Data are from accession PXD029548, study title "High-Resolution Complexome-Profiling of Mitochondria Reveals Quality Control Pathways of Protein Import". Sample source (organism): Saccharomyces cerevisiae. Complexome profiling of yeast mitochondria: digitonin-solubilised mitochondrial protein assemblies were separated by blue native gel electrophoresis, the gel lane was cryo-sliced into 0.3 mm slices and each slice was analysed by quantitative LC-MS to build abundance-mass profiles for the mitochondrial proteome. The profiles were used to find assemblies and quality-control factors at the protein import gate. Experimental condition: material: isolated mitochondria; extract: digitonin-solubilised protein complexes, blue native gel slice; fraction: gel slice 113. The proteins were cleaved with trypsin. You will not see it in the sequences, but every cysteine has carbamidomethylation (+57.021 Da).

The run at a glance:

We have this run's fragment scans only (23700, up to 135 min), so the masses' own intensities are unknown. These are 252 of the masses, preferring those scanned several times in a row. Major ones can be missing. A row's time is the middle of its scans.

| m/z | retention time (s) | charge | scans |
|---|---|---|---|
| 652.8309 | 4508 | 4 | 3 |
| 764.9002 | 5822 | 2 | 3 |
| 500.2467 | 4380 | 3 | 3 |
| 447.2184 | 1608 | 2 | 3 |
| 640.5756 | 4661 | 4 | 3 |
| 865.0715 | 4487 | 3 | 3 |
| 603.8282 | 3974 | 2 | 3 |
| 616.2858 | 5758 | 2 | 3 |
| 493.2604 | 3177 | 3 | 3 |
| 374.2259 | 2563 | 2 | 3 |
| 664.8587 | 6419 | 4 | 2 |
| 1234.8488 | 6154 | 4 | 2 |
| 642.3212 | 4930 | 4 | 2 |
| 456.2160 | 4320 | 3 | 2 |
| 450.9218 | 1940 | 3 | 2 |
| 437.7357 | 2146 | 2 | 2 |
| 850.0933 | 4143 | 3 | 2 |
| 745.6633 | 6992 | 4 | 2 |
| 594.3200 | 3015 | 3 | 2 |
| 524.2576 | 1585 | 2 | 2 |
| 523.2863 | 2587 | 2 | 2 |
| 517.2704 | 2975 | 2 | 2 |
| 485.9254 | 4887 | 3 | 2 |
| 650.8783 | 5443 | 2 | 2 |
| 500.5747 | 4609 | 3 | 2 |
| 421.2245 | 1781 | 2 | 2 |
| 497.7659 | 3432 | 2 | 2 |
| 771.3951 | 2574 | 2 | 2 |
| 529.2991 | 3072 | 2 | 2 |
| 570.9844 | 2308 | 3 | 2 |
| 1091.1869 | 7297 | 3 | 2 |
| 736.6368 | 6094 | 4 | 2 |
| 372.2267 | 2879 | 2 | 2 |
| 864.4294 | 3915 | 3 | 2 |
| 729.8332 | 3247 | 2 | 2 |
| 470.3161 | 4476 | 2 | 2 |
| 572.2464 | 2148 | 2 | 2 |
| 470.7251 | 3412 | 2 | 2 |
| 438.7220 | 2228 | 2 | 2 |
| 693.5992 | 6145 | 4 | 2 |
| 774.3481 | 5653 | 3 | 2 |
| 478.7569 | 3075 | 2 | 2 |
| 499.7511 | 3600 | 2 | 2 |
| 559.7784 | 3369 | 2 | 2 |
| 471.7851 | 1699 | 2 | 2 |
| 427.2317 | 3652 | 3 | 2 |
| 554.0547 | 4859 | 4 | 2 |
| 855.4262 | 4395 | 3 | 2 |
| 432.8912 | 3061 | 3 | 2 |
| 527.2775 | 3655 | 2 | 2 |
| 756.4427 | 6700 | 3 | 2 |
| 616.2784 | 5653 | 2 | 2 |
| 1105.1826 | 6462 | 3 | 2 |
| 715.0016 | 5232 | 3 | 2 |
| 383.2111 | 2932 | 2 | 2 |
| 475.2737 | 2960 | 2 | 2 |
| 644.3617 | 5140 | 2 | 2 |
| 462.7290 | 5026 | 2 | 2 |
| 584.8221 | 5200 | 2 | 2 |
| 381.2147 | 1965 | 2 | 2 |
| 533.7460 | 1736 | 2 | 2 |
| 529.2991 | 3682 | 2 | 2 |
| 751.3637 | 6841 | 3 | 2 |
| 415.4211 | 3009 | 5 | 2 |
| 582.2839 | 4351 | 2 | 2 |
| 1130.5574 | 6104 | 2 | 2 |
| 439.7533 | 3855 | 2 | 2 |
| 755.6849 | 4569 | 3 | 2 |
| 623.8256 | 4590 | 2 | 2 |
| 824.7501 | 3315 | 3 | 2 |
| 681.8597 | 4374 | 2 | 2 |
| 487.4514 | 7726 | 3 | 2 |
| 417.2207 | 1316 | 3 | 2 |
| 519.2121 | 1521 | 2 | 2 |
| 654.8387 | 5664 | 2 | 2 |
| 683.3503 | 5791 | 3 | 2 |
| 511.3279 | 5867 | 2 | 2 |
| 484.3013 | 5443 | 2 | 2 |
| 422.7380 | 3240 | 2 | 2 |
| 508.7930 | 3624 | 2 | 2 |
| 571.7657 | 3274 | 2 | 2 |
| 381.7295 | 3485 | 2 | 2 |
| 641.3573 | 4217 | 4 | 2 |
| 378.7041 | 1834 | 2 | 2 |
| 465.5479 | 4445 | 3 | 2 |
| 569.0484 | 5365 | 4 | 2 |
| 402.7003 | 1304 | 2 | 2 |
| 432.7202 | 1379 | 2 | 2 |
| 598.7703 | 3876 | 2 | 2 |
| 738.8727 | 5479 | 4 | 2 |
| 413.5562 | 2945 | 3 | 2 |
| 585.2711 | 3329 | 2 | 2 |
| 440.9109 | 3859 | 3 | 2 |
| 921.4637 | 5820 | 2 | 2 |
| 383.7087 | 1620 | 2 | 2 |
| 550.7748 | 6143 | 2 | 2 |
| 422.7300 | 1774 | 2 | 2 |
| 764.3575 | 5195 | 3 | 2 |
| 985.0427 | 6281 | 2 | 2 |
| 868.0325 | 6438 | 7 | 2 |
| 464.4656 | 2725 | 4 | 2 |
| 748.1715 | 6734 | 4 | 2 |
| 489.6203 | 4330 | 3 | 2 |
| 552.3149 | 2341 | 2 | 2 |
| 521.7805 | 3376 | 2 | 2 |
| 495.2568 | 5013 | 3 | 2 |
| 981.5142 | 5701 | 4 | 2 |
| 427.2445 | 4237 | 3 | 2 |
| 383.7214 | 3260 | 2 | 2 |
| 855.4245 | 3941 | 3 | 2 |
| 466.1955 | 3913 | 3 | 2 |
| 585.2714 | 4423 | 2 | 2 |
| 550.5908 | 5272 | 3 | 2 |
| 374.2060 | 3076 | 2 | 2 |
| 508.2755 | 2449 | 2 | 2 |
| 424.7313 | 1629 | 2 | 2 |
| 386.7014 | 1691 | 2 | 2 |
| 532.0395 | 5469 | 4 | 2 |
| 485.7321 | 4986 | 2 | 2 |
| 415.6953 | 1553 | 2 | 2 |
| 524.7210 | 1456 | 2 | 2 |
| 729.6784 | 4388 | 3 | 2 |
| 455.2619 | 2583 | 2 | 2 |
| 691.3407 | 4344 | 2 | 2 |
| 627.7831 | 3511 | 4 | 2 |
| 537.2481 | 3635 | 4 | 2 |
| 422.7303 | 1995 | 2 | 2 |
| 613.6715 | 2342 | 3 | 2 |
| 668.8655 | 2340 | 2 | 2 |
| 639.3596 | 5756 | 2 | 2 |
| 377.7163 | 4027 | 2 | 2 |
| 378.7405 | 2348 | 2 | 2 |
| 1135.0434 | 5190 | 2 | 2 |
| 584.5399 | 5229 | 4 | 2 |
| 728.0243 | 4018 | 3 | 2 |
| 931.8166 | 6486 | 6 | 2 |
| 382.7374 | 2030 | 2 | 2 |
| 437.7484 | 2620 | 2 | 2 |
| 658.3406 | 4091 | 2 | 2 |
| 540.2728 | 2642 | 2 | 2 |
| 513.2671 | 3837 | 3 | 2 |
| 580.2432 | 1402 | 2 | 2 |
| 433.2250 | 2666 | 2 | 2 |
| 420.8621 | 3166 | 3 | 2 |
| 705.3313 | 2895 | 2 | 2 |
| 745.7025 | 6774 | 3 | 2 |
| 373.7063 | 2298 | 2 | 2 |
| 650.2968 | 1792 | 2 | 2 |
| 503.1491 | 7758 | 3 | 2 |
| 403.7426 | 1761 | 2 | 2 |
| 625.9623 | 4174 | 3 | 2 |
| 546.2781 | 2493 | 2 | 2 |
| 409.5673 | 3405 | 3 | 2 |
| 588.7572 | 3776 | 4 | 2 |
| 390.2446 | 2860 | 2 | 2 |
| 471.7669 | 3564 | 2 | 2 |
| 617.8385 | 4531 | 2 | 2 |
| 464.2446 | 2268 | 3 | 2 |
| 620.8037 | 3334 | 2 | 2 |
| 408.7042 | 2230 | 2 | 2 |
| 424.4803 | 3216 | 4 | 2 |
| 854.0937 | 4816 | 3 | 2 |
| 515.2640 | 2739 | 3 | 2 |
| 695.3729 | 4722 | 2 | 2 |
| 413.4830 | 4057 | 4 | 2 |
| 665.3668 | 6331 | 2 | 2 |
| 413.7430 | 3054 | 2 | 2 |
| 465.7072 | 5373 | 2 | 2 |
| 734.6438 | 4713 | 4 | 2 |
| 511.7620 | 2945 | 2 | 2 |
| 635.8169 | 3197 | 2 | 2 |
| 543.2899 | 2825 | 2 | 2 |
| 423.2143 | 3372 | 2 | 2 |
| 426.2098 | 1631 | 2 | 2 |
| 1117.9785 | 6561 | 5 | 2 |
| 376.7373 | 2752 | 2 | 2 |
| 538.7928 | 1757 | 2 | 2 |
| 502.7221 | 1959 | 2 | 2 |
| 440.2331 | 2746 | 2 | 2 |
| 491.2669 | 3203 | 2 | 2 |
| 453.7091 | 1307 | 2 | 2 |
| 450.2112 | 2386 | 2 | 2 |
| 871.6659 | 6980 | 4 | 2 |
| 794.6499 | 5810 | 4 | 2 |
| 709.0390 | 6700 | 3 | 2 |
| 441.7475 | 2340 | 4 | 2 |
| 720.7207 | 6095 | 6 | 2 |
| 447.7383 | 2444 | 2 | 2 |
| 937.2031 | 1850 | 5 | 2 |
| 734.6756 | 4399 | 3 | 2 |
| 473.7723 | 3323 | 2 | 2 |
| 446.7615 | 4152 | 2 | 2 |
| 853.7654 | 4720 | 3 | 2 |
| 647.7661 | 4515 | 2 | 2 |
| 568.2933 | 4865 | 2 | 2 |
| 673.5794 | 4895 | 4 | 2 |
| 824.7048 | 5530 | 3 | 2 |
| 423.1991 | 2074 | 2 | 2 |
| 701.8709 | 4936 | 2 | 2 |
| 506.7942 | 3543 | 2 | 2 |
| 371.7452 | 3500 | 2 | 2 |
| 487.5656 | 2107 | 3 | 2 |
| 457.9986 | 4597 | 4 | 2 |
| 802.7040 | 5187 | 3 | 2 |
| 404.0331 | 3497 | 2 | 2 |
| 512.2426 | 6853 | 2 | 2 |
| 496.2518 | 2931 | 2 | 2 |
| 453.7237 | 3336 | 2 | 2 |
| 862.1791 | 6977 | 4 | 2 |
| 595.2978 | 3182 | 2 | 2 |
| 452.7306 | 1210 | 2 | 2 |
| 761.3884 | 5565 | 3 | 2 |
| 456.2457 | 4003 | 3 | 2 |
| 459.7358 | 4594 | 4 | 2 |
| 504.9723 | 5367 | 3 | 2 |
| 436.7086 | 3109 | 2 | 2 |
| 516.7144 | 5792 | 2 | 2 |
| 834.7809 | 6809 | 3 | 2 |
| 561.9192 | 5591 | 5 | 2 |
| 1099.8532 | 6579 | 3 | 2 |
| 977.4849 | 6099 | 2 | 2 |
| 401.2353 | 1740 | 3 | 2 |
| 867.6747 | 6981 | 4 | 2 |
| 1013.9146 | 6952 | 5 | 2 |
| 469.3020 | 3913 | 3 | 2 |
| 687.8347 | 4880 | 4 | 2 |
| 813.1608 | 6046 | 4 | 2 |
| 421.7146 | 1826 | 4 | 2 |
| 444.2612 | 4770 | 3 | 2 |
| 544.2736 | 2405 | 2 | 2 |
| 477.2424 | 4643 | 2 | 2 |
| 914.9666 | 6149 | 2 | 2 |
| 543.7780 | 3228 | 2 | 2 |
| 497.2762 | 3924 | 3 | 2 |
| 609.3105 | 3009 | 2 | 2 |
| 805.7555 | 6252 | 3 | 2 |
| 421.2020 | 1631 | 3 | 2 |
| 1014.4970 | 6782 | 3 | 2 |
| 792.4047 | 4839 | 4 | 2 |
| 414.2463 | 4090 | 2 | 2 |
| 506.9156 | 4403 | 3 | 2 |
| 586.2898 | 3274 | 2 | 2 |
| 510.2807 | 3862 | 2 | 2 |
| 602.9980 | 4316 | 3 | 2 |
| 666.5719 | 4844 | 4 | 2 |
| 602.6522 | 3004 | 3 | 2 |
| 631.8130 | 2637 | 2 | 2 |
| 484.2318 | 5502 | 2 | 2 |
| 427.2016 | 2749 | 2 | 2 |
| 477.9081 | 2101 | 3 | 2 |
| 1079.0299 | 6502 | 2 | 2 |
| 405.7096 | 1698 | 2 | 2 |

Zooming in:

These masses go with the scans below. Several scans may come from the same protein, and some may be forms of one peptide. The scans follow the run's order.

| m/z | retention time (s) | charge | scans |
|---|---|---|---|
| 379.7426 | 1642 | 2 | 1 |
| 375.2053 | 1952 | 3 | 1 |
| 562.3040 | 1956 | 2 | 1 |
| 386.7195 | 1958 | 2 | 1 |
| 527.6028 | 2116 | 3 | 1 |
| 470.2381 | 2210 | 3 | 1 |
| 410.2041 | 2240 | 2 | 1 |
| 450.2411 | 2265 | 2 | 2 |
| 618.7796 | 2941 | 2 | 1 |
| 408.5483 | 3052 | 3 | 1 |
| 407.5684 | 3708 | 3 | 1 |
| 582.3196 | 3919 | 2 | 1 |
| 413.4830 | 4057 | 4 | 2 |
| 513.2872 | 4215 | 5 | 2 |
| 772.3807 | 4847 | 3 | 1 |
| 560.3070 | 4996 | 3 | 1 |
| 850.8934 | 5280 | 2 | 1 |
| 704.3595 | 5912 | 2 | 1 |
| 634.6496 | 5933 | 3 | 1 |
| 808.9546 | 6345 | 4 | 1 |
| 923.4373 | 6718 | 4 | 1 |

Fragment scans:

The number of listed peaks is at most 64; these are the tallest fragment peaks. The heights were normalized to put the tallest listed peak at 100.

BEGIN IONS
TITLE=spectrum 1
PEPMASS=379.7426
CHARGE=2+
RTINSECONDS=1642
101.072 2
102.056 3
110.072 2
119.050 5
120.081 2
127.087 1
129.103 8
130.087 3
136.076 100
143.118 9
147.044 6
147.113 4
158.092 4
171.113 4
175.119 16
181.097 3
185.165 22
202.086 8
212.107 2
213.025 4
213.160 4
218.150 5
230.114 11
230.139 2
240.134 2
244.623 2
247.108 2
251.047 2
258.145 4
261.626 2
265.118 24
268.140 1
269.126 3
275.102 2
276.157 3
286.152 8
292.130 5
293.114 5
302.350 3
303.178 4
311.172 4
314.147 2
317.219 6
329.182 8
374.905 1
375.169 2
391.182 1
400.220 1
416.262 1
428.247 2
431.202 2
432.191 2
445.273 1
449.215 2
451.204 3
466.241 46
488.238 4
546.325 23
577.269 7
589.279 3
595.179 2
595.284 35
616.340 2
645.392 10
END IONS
Assignment: IVTQVAK
Assignment confidence: 99%
From: Enoyl-[acyl-carrier-protein] reductase, mitochondrial (ETR1, P38071)
Peaks accounted for: {"immonium Q": 101.072, "y1-H2O": 129.103, "y1-NH3": 130.087, "y1": 147.113, "a2": 185.165, "b2": 213.160, "y2": 218.150, "y3": 317.219, "y4-NH3": 428.247, "y4": 445.273, "y5": 546.325, "y6": 645.392}

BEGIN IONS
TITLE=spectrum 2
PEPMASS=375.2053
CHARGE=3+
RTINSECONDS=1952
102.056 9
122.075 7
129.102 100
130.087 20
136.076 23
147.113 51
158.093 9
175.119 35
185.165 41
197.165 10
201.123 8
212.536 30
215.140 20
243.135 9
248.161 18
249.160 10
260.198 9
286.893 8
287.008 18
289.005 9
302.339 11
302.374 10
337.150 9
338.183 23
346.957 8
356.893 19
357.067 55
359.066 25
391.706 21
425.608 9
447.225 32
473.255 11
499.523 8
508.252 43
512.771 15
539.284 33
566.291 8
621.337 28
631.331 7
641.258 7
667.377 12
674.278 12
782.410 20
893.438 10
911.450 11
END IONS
Assignment: VLEDKYGATK
Assignment confidence: 99%
From: Enoyl-[acyl-carrier-protein] reductase, mitochondrial (ETR1, P38071)
Peaks accounted for: {"immonium E": 102.056, "y1-H2O": 129.102, "y1-NH3": 130.087, "immonium Y": 136.076, "y1": 147.113, "a2": 185.165, "y2": 248.161, "y7^2": 391.706, "y8-H2O^2": 447.225, "y9^2": 512.771, "y5": 539.284, "y6": 667.377, "y7": 782.410, "y8-H2O": 893.438, "y8": 911.450}

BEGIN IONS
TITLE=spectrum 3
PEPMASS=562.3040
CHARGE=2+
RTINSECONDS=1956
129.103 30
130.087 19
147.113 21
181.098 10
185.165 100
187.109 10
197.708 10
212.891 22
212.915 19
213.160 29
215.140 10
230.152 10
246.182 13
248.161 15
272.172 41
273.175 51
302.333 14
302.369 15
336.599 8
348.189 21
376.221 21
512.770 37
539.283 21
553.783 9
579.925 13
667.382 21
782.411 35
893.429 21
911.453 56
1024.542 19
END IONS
Same neutral mass as scan 2, at another charge and at about the same time. The peaks in common include scan 2's y1, y2, y5, y6, y7, y8 and y9^2.
Assignment: VLEDKYGATK
Assignment confidence: 99%
From: Enoyl-[acyl-carrier-protein] reductase, mitochondrial (ETR1, P38071)
Peaks accounted for: {"y1-H2O": 129.103, "y1-NH3": 130.087, "y1": 147.113, "a2": 185.165, "b2": 213.160, "y2-H2O": 230.152, "y2": 248.161, "y4": 376.221, "y9^2": 512.770, "y5": 539.283, "precursor-NH3^2": 553.783, "y6": 667.382, "y7": 782.411, "y8-H2O": 893.429, "y8": 911.453, "y9": 1024.542}

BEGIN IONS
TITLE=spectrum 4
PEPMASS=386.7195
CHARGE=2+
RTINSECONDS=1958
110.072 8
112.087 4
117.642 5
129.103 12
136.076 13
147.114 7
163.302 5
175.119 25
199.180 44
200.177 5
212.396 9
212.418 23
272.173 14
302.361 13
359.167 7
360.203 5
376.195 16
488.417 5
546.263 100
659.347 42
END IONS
Assignment: ILGENAR
Assignment confidence: 80%
From: Enoyl-[acyl-carrier-protein] reductase, mitochondrial (ETR1, P38071), if the peptide is right
Peaks accounted for: {"immonium R-NH3": 112.087, "y1": 175.119, "a2": 199.180, "y3": 360.203, "y5": 546.263, "y6": 659.347}

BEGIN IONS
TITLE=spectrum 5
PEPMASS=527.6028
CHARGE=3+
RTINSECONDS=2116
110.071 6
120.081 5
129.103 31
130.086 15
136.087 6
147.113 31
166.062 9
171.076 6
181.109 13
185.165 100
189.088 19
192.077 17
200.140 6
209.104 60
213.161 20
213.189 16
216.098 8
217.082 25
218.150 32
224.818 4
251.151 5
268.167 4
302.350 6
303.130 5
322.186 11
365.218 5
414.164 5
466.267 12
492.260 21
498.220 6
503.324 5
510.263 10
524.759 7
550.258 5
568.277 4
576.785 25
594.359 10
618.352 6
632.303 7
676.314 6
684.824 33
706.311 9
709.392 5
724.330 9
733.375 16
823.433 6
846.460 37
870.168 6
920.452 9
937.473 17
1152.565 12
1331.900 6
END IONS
Assignment: VISESQNNDKTFAK
Assignment confidence: 99%
From: Enoyl-[acyl-carrier-protein] reductase, mitochondrial (ETR1, P38071)
Peaks accounted for: {"immonium F": 120.081, "y1-H2O": 129.103, "y1-NH3": 130.086, "y1": 147.113, "a2": 185.165, "int SE-CO": 189.088, "y2-H2O": 200.140, "b2": 213.161, "int SQ": 216.098, "int SE": 217.082, "y2": 218.150, "y3": 365.218, "y4": 466.267, "y9-NH3^2": 524.759, "y10-NH3^2": 568.277, "y10^2": 576.785, "y5": 594.359, "y11-H2O^2": 632.303, "y12-NH3^2": 676.314, "y12^2": 684.824, "y6": 709.392, "y7": 823.433, "y8-NH3": 920.452, "y8": 937.473, "y10": 1152.565}

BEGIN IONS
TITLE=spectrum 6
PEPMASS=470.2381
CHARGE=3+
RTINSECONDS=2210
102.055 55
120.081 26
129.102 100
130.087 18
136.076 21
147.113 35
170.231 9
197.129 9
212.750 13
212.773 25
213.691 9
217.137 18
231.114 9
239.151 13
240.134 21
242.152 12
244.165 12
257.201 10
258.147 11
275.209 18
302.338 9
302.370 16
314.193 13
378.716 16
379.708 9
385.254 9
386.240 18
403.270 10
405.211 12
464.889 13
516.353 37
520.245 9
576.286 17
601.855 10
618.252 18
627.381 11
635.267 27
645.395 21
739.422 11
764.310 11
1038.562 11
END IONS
Assignment: KEFDDEELQKK
Assignment confidence: 99%
From: Uncharacterized oxidoreductase YNL181W (PBR1, P53878)
Peaks accounted for: {"immonium E": 102.055, "immonium F": 120.081, "y1-H2O": 129.102, "y1-NH3": 130.087, "y1": 147.113, "b2-H2O": 240.134, "int LQ": 242.152, "b2": 258.147, "y2": 275.209, "y5-H2O^2": 314.193, "y6-H2O^2": 378.716, "y3-NH3": 386.240, "y3": 403.270, "b3": 405.211, "y4": 516.353, "b4": 520.245, "y9^2": 576.286, "b5-NH3": 618.252, "y5-H2O": 627.381, "b5": 635.267, "y5": 645.395, "b6": 764.310}

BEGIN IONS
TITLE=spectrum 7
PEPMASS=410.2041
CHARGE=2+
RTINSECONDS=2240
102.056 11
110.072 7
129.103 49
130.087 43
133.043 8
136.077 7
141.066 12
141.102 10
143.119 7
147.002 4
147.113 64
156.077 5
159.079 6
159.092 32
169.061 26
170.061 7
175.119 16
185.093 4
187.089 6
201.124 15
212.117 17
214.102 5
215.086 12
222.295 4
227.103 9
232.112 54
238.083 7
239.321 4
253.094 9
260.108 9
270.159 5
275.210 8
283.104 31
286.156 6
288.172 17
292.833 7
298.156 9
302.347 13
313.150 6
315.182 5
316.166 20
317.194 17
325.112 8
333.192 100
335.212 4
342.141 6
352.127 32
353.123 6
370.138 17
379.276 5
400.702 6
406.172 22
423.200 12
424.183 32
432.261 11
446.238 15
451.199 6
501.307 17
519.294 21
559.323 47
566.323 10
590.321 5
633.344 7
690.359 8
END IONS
Assignment: EGNSVWK
Assignment confidence: 99%
From: Lon protease homolog, mitochondrial (PIM1, P36775)
Peaks accounted for: {"a1": 102.056, "y1-H2O": 129.103, "y1-NH3": 130.087, "y1": 147.113, "a2": 159.079, "immonium W": 159.092, "b2-H2O": 169.061, "b3-H2O": 283.104, "y2-H2O": 315.182, "y2-NH3": 316.166, "y2": 333.192, "b4-H2O": 370.138, "y3": 432.261, "y4": 519.294, "y6": 690.359}

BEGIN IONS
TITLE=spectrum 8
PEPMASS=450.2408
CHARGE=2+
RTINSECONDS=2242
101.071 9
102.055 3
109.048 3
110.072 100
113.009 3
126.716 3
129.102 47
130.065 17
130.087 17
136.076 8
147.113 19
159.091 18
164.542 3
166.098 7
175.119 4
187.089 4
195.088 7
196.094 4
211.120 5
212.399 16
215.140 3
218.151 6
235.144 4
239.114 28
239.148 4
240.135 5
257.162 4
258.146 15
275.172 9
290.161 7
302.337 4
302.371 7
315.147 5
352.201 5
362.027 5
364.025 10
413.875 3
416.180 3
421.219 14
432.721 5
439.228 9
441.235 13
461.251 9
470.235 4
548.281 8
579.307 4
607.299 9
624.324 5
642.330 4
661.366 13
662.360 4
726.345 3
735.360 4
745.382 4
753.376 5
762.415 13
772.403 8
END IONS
Assignment: HTLSWQK
Assignment confidence: 99%
From: Succinate dehydrogenase [ubiquinone] flavoprotein subunit, mitochondrial (SDH1, Q00711) (or a close relative)
Peaks accounted for: {"immonium Q": 101.071, "immonium H": 110.072, "y1-H2O": 129.102, "y1-NH3": 130.087, "y1": 147.113, "immonium W": 159.091, "a2": 211.120, "int TL": 215.140, "b2": 239.114, "y2-H2O": 257.162, "y2-NH3": 258.146, "y2": 275.172, "int WQ": 315.147, "b3": 352.201, "b4-H2O": 421.219, "b4": 439.228, "precursor-H2O^2": 441.235, "y3": 461.251, "y4": 548.281, "b5-H2O": 607.299, "y5": 661.366, "b6-H2O": 735.360, "y6-NH3": 745.382, "b6": 753.376, "y6": 762.415}

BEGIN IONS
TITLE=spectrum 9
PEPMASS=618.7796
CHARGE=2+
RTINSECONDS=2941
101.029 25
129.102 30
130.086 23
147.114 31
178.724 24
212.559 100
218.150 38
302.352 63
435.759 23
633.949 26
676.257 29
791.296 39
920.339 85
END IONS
Assignment: (fo)-DRDNFDEVAK
Assignment confidence: 80%
From: Enoyl-[acyl-carrier-protein] reductase, mitochondrial (ETR1, P38071), if the peptide is right
Peaks accounted for: {"y1-H2O": 129.102, "y1-NH3": 130.086, "y1": 147.114, "y2": 218.150, "b6": 791.296, "b7": 920.339}

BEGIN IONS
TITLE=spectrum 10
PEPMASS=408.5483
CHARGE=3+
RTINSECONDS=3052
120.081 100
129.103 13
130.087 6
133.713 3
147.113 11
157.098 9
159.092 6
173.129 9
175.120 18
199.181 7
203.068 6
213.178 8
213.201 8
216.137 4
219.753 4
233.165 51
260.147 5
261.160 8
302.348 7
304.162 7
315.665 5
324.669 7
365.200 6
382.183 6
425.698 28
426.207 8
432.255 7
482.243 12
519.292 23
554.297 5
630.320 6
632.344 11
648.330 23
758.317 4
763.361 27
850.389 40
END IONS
Assignment: FILSDESKER
Assignment confidence: 99%
From: Mitochondrial import receptor subunit TOM7 (TOM7, P53507)
Peaks accounted for: {"immonium F": 120.081, "y1": 175.120, "int SD": 203.068, "a2": 233.165, "y4^2": 260.147, "b2": 261.160, "y2": 304.162, "y5-H2O^2": 315.665, "y5^2": 324.669, "y6^2": 382.183, "y7^2": 425.698, "y3": 432.255, "y8^2": 482.243, "y4": 519.292, "y5-H2O": 630.320, "y5": 648.330, "y6": 763.361, "y7": 850.389}

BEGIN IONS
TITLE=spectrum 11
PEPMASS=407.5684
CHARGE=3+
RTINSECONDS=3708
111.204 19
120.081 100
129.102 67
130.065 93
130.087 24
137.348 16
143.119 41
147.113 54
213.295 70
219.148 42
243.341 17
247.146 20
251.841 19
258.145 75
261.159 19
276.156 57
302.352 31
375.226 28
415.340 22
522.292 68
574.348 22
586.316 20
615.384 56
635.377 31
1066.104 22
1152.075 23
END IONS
Assignment: TKNELIFVEK
Assignment confidence: 99%
From: Uncharacterized oxidoreductase YNL181W (PBR1, P53878)
Peaks accounted for: {"immonium F": 120.081, "y1-H2O": 129.102, "y1-NH3": 130.087, "y1": 147.113, "int FV-CO": 219.148, "int FV": 247.146, "y2-H2O": 258.145, "int IF": 261.159, "y2": 276.156, "y3": 375.226, "y4": 522.292, "b5": 586.316, "y5": 635.377}

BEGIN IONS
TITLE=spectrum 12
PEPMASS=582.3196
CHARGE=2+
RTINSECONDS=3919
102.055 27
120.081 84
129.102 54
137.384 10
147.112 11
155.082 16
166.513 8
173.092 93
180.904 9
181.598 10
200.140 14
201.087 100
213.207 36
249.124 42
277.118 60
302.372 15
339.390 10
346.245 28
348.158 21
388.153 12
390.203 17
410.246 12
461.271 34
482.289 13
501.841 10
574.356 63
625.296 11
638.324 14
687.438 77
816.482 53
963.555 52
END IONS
Assignment: AEFEILDAKK
Assignment confidence: 99%
From: Lon protease homolog, mitochondrial (PIM1, P36775)
Peaks accounted for: {"immonium E": 102.055, "immonium F": 120.081, "y1-H2O": 129.102, "y1": 147.112, "a2": 173.092, "int AK": 200.140, "b2": 201.087, "int EF-CO": 249.124, "int EF": 277.118, "y3": 346.245, "b3": 348.158, "int FEI": 390.203, "y4": 461.271, "y5": 574.356, "y6": 687.438, "y7": 816.482, "y8": 963.555}

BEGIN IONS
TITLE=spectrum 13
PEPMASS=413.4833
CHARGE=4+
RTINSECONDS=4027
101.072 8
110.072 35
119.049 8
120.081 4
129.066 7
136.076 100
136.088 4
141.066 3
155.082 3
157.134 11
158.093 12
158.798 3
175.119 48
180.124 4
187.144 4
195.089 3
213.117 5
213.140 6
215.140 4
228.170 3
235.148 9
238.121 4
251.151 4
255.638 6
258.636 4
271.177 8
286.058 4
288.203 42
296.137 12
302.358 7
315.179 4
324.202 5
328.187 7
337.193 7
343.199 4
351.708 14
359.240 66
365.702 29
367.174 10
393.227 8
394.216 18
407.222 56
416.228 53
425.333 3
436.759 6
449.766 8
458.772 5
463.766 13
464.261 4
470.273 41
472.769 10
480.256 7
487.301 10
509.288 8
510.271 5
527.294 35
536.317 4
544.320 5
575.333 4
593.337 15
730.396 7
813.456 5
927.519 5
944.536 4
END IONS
Assignment: TGHALLHTLYGQALR
Assignment confidence: 99%
From: Succinate dehydrogenase [ubiquinone] flavoprotein subunit, mitochondrial (SDH1, Q00711)
Peaks accounted for: {"immonium Q": 101.072, "immonium H": 110.072, "immonium Y": 136.076, "b2-H2O": 141.066, "y1-NH3": 158.093, "y1": 175.119, "y3^2": 180.124, "int TL-CO": 187.144, "int GH": 195.089, "int TL": 215.140, "int LH": 251.151, "y2-NH3": 271.177, "y2": 288.203, "b3": 296.137, "y3": 359.240, "b7^2": 365.702, "b4": 367.174, "b8-H2O^2": 407.222, "b8^2": 416.228, "b9-H2O^2": 463.766, "y4-NH3": 470.273, "b9^2": 472.769, "b5": 480.256, "y4": 487.301, "y5-NH3": 527.294, "y5": 544.320, "b6-H2O": 575.333, "b6": 593.337, "b7": 730.396, "b9": 944.536}

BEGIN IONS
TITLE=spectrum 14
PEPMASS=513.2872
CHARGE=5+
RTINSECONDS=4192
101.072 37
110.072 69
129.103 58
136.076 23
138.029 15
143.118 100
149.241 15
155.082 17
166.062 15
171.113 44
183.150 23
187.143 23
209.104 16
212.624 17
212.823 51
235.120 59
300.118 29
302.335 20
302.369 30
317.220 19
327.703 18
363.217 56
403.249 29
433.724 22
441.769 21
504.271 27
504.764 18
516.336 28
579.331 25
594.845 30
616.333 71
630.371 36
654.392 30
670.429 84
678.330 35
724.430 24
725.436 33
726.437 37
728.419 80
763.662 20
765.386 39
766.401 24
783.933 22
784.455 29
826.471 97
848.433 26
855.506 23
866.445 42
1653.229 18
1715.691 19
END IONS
Assignment: AVAHTVADTLQPGLPHKPLPSDLGK
Assignment confidence: 90%
From: Succinate dehydrogenase [ubiquinone] flavoprotein subunit, mitochondrial (SDH1, Q00711)
Peaks accounted for: {"immonium Q": 101.072, "immonium H": 110.072, "y1-H2O": 129.103, "a2": 143.118, "b2": 171.113, "int PSD": 300.118, "y3": 317.220, "int PHK": 363.217, "b9^2": 433.724, "b6": 579.331, "y11^2": 594.845, "y6": 616.333, "int PGLPHK": 630.371, "y14^2": 728.419, "b8": 765.386, "y15-NH3^2": 783.933, "y8": 826.471, "b9-H2O": 848.433, "b9": 866.445}

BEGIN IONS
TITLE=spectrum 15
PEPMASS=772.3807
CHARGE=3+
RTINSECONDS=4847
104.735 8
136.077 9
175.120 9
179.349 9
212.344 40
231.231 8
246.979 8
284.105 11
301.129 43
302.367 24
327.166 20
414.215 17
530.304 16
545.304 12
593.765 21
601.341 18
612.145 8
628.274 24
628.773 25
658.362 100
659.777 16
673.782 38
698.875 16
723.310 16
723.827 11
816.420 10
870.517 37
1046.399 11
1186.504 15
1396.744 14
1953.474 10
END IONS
Assignment: YHIIDHEYDCVVIGAGGAGLR
Assignment confidence: 90%
From: Succinate dehydrogenase [ubiquinone] flavoprotein subunit, mitochondrial (SDH1, Q00711)
Peaks accounted for: {"immonium Y": 136.077, "y1": 175.120, "b2": 301.129, "b3": 414.215, "y6": 530.304, "b9^2": 593.765, "y7": 601.341, "y8": 658.362, "b10^2": 673.782, "b11^2": 723.310, "y10": 870.517, "b9": 1186.504}

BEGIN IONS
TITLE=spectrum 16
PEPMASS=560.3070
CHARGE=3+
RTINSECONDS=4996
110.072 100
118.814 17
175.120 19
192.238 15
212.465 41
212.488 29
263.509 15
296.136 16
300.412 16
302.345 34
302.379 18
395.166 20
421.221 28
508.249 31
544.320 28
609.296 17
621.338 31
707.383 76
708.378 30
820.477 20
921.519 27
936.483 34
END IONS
Relative to scan 13, this peptide measures about 28.00 Da heavier. Shared peaks include that scan's y1 and y5. Shifted by that mass: scan 13's b4 to 395.166, b5 to 508.249, b6 to 621.338.
Assignment: (fo)-TGHALLHTLYGQALR
Assignment confidence: 65%
Close rivals: T(fo)GHALLHTLYGQALR [5%]
Too few site-determining ions to place the modification firmly.
From: Succinate dehydrogenase [ubiquinone] flavoprotein subunit, mitochondrial (SDH1, Q00711), if the peptide is right
Peaks accounted for (best match): {"immonium H": 110.072, "y1": 175.120, "a3": 296.136, "b4": 395.166, "b8-H2O^2": 421.221, "b5": 508.249, "y5": 544.320, "b6": 621.338, "y6": 707.383, "y7": 820.477, "y8": 921.519}

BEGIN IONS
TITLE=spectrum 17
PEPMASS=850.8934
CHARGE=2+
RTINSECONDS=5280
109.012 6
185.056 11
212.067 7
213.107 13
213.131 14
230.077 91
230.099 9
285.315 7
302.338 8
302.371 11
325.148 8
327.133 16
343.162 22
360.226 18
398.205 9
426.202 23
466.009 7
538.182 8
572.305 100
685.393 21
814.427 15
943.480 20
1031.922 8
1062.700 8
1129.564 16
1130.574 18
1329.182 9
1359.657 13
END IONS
Assignment: DNLNDWEELPDNVK
Assignment confidence: 99%
From: Lon protease homolog, mitochondrial (PIM1, P36775)
Peaks accounted for: {"b2-H2O": 212.067, "b2": 230.077, "b3-H2O": 325.148, "int PDN": 327.133, "b3": 343.162, "y3": 360.226, "int PDNV": 426.202, "y5": 572.305, "y6": 685.393, "y7": 814.427, "y8": 943.480, "y9": 1129.564, "y9 13C": 1130.574}

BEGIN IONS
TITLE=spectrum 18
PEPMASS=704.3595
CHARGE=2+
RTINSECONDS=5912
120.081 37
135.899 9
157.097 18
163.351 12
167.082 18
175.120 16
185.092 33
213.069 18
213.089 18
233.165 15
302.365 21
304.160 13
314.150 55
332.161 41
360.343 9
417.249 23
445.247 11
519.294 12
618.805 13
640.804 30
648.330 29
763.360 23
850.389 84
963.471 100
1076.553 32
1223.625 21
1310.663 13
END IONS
Against scan 10, this peptide measures about 184.08 Da heavier. Shared peaks include that scan's y1, y2, y4, y5, y6 and y7. Moved by the same mass: that scan's b2 to 445.247 (b4 here).
Assignment: PSFILSDESKER
Assignment confidence: 99%
From: Mitochondrial import receptor subunit TOM7 (TOM7, P53507)
Peaks accounted for: {"immonium F": 120.081, "a2": 157.097, "b2-H2O": 167.082, "y1": 175.120, "b2": 185.092, "y2": 304.160, "b3-H2O": 314.150, "b3": 332.161, "a4": 417.249, "b4": 445.247, "y4": 519.294, "y5": 648.330, "y6": 763.360, "y7": 850.389, "y8": 963.471, "y9": 1076.553, "y10": 1223.625, "y11": 1310.663}

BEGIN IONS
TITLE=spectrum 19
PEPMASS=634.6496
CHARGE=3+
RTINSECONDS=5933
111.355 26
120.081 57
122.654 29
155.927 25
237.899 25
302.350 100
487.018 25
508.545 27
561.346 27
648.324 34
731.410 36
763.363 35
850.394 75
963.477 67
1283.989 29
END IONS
Against scan 18, this peptide measures about 494.22 Da heavier. Recurring here: scan 18's y5, y6, y7 and y8.
Assignment: M(ox)SFLPSFILSDESKER
Assignment confidence: 90%
From: Mitochondrial import receptor subunit TOM7 (TOM7, P53507)
Peaks accounted for: {"immonium F": 120.081, "y5": 648.324, "y6": 763.363, "y7": 850.394, "y8": 963.477}

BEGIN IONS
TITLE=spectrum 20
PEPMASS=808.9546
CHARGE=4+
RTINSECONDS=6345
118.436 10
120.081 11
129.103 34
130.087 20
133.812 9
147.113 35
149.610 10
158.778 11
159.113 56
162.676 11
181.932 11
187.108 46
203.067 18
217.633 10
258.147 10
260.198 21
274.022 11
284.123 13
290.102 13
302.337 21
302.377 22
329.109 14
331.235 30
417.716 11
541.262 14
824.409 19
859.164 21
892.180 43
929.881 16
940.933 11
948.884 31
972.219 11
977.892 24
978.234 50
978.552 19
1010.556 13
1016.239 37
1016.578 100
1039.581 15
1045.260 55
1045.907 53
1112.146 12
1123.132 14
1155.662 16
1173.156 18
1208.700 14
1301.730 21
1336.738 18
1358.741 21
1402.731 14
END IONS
Assignment: no peptide assigned

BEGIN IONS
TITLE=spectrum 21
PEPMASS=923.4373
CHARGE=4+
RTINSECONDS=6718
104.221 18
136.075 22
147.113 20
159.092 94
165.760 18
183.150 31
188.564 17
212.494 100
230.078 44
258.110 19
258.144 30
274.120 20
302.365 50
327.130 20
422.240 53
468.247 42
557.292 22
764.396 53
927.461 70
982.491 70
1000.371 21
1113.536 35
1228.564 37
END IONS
Assignment: DNLNDWEELPDNVKEGLEPLAADWYNDIFQK
Assignment confidence: 60%
From: Lon protease homolog, mitochondrial (PIM1, P36775), if the peptide is right
Peaks accounted for: {"immonium Y": 136.075, "y1": 147.113, "immonium W": 159.092, "b2": 230.078, "int AAD": 258.110, "y2-NH3": 258.144, "int PDN": 327.130, "y3": 422.240, "int PLAAD": 468.247, "y6": 764.396, "y7": 927.461, "y8": 1113.536, "y9": 1228.564}

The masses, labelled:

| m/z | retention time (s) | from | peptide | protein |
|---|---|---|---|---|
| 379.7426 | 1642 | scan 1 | IVTQVAK | ETR1 |
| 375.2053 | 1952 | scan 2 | VLEDKYGATK | ETR1 |
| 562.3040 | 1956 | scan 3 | VLEDKYGATK | ETR1 |
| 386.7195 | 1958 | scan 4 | ILGENAR (uncertain) | ETR1, if the peptide is right |
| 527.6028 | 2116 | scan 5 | VISESQNNDKTFAK | ETR1 |
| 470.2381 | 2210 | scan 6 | KEFDDEELQKK | PBR1 |
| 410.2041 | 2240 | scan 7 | EGNSVWK | PIM1 |
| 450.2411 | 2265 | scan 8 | HTLSWQK | SDH1 (or a close relative) |
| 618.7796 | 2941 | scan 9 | (fo)-DRDNFDEVAK (uncertain) | ETR1, if the peptide is right |
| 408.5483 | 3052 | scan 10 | FILSDESKER | TOM7 |
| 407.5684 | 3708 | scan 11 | TKNELIFVEK | PBR1 |
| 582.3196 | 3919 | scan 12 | AEFEILDAKK | PIM1 |
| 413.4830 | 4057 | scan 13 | TGHALLHTLYGQALR | SDH1 |
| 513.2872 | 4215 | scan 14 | AVAHTVADTLQPGLPHKPLPSDLGK | SDH1 |
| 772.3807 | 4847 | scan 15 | YHIIDHEYDCVVIGAGGAGLR | SDH1 |
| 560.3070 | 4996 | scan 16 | (fo)-TGHALLHTLYGQALR (uncertain) | SDH1, if the peptide is right |
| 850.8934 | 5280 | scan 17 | DNLNDWEELPDNVK | PIM1 |
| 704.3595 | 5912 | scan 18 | PSFILSDESKER | TOM7 |
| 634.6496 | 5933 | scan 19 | M(ox)SFLPSFILSDESKER | TOM7 |
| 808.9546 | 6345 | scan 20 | no label | - |
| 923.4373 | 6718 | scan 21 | DNLNDWEELPDNVKEGLEPLAADWYNDIFQK (uncertain) | PIM1, if the peptide is right |

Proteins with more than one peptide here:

- Scans 1, 2, 3 and 5: 3 peptides of Enoyl-[acyl-carrier-protein] reductase, mitochondrial (ETR1, P38071). These scans cover residues 191-197 and 219-242 of its 380 residues. Scans 4 and 9 may belong here too.
- Scans 6 and 11: 2 peptides of Uncharacterized oxidoreductase YNL181W (PBR1, P53878). These scans cover residues 103-112 and 355-365 of its 407 residues.
- Scans 7, 12 and 17: 3 peptides of Lon protease homolog, mitochondrial (PIM1, P36775). These scans cover residues 1075-1088 and 1114-1130 of its 1133 residues. Scan 21 may belong here too.
- Scans 8, 13, 14 and 15: 4 peptides of Succinate dehydrogenase [ubiquinone] flavoprotein subunit, mitochondrial (SDH1, Q00711). These scans cover residues 46-66, 187-201, 459-483 and 601-607 of its 640 residues. 1 of the peptides could also come from a close relative. Scan 16 may belong here too.
- Scans 10, 18 and 19: 3 peptides of Mitochondrial import receptor subunit TOM7 (TOM7, P53507). These scans cover residues 1-16 of its 60 residues.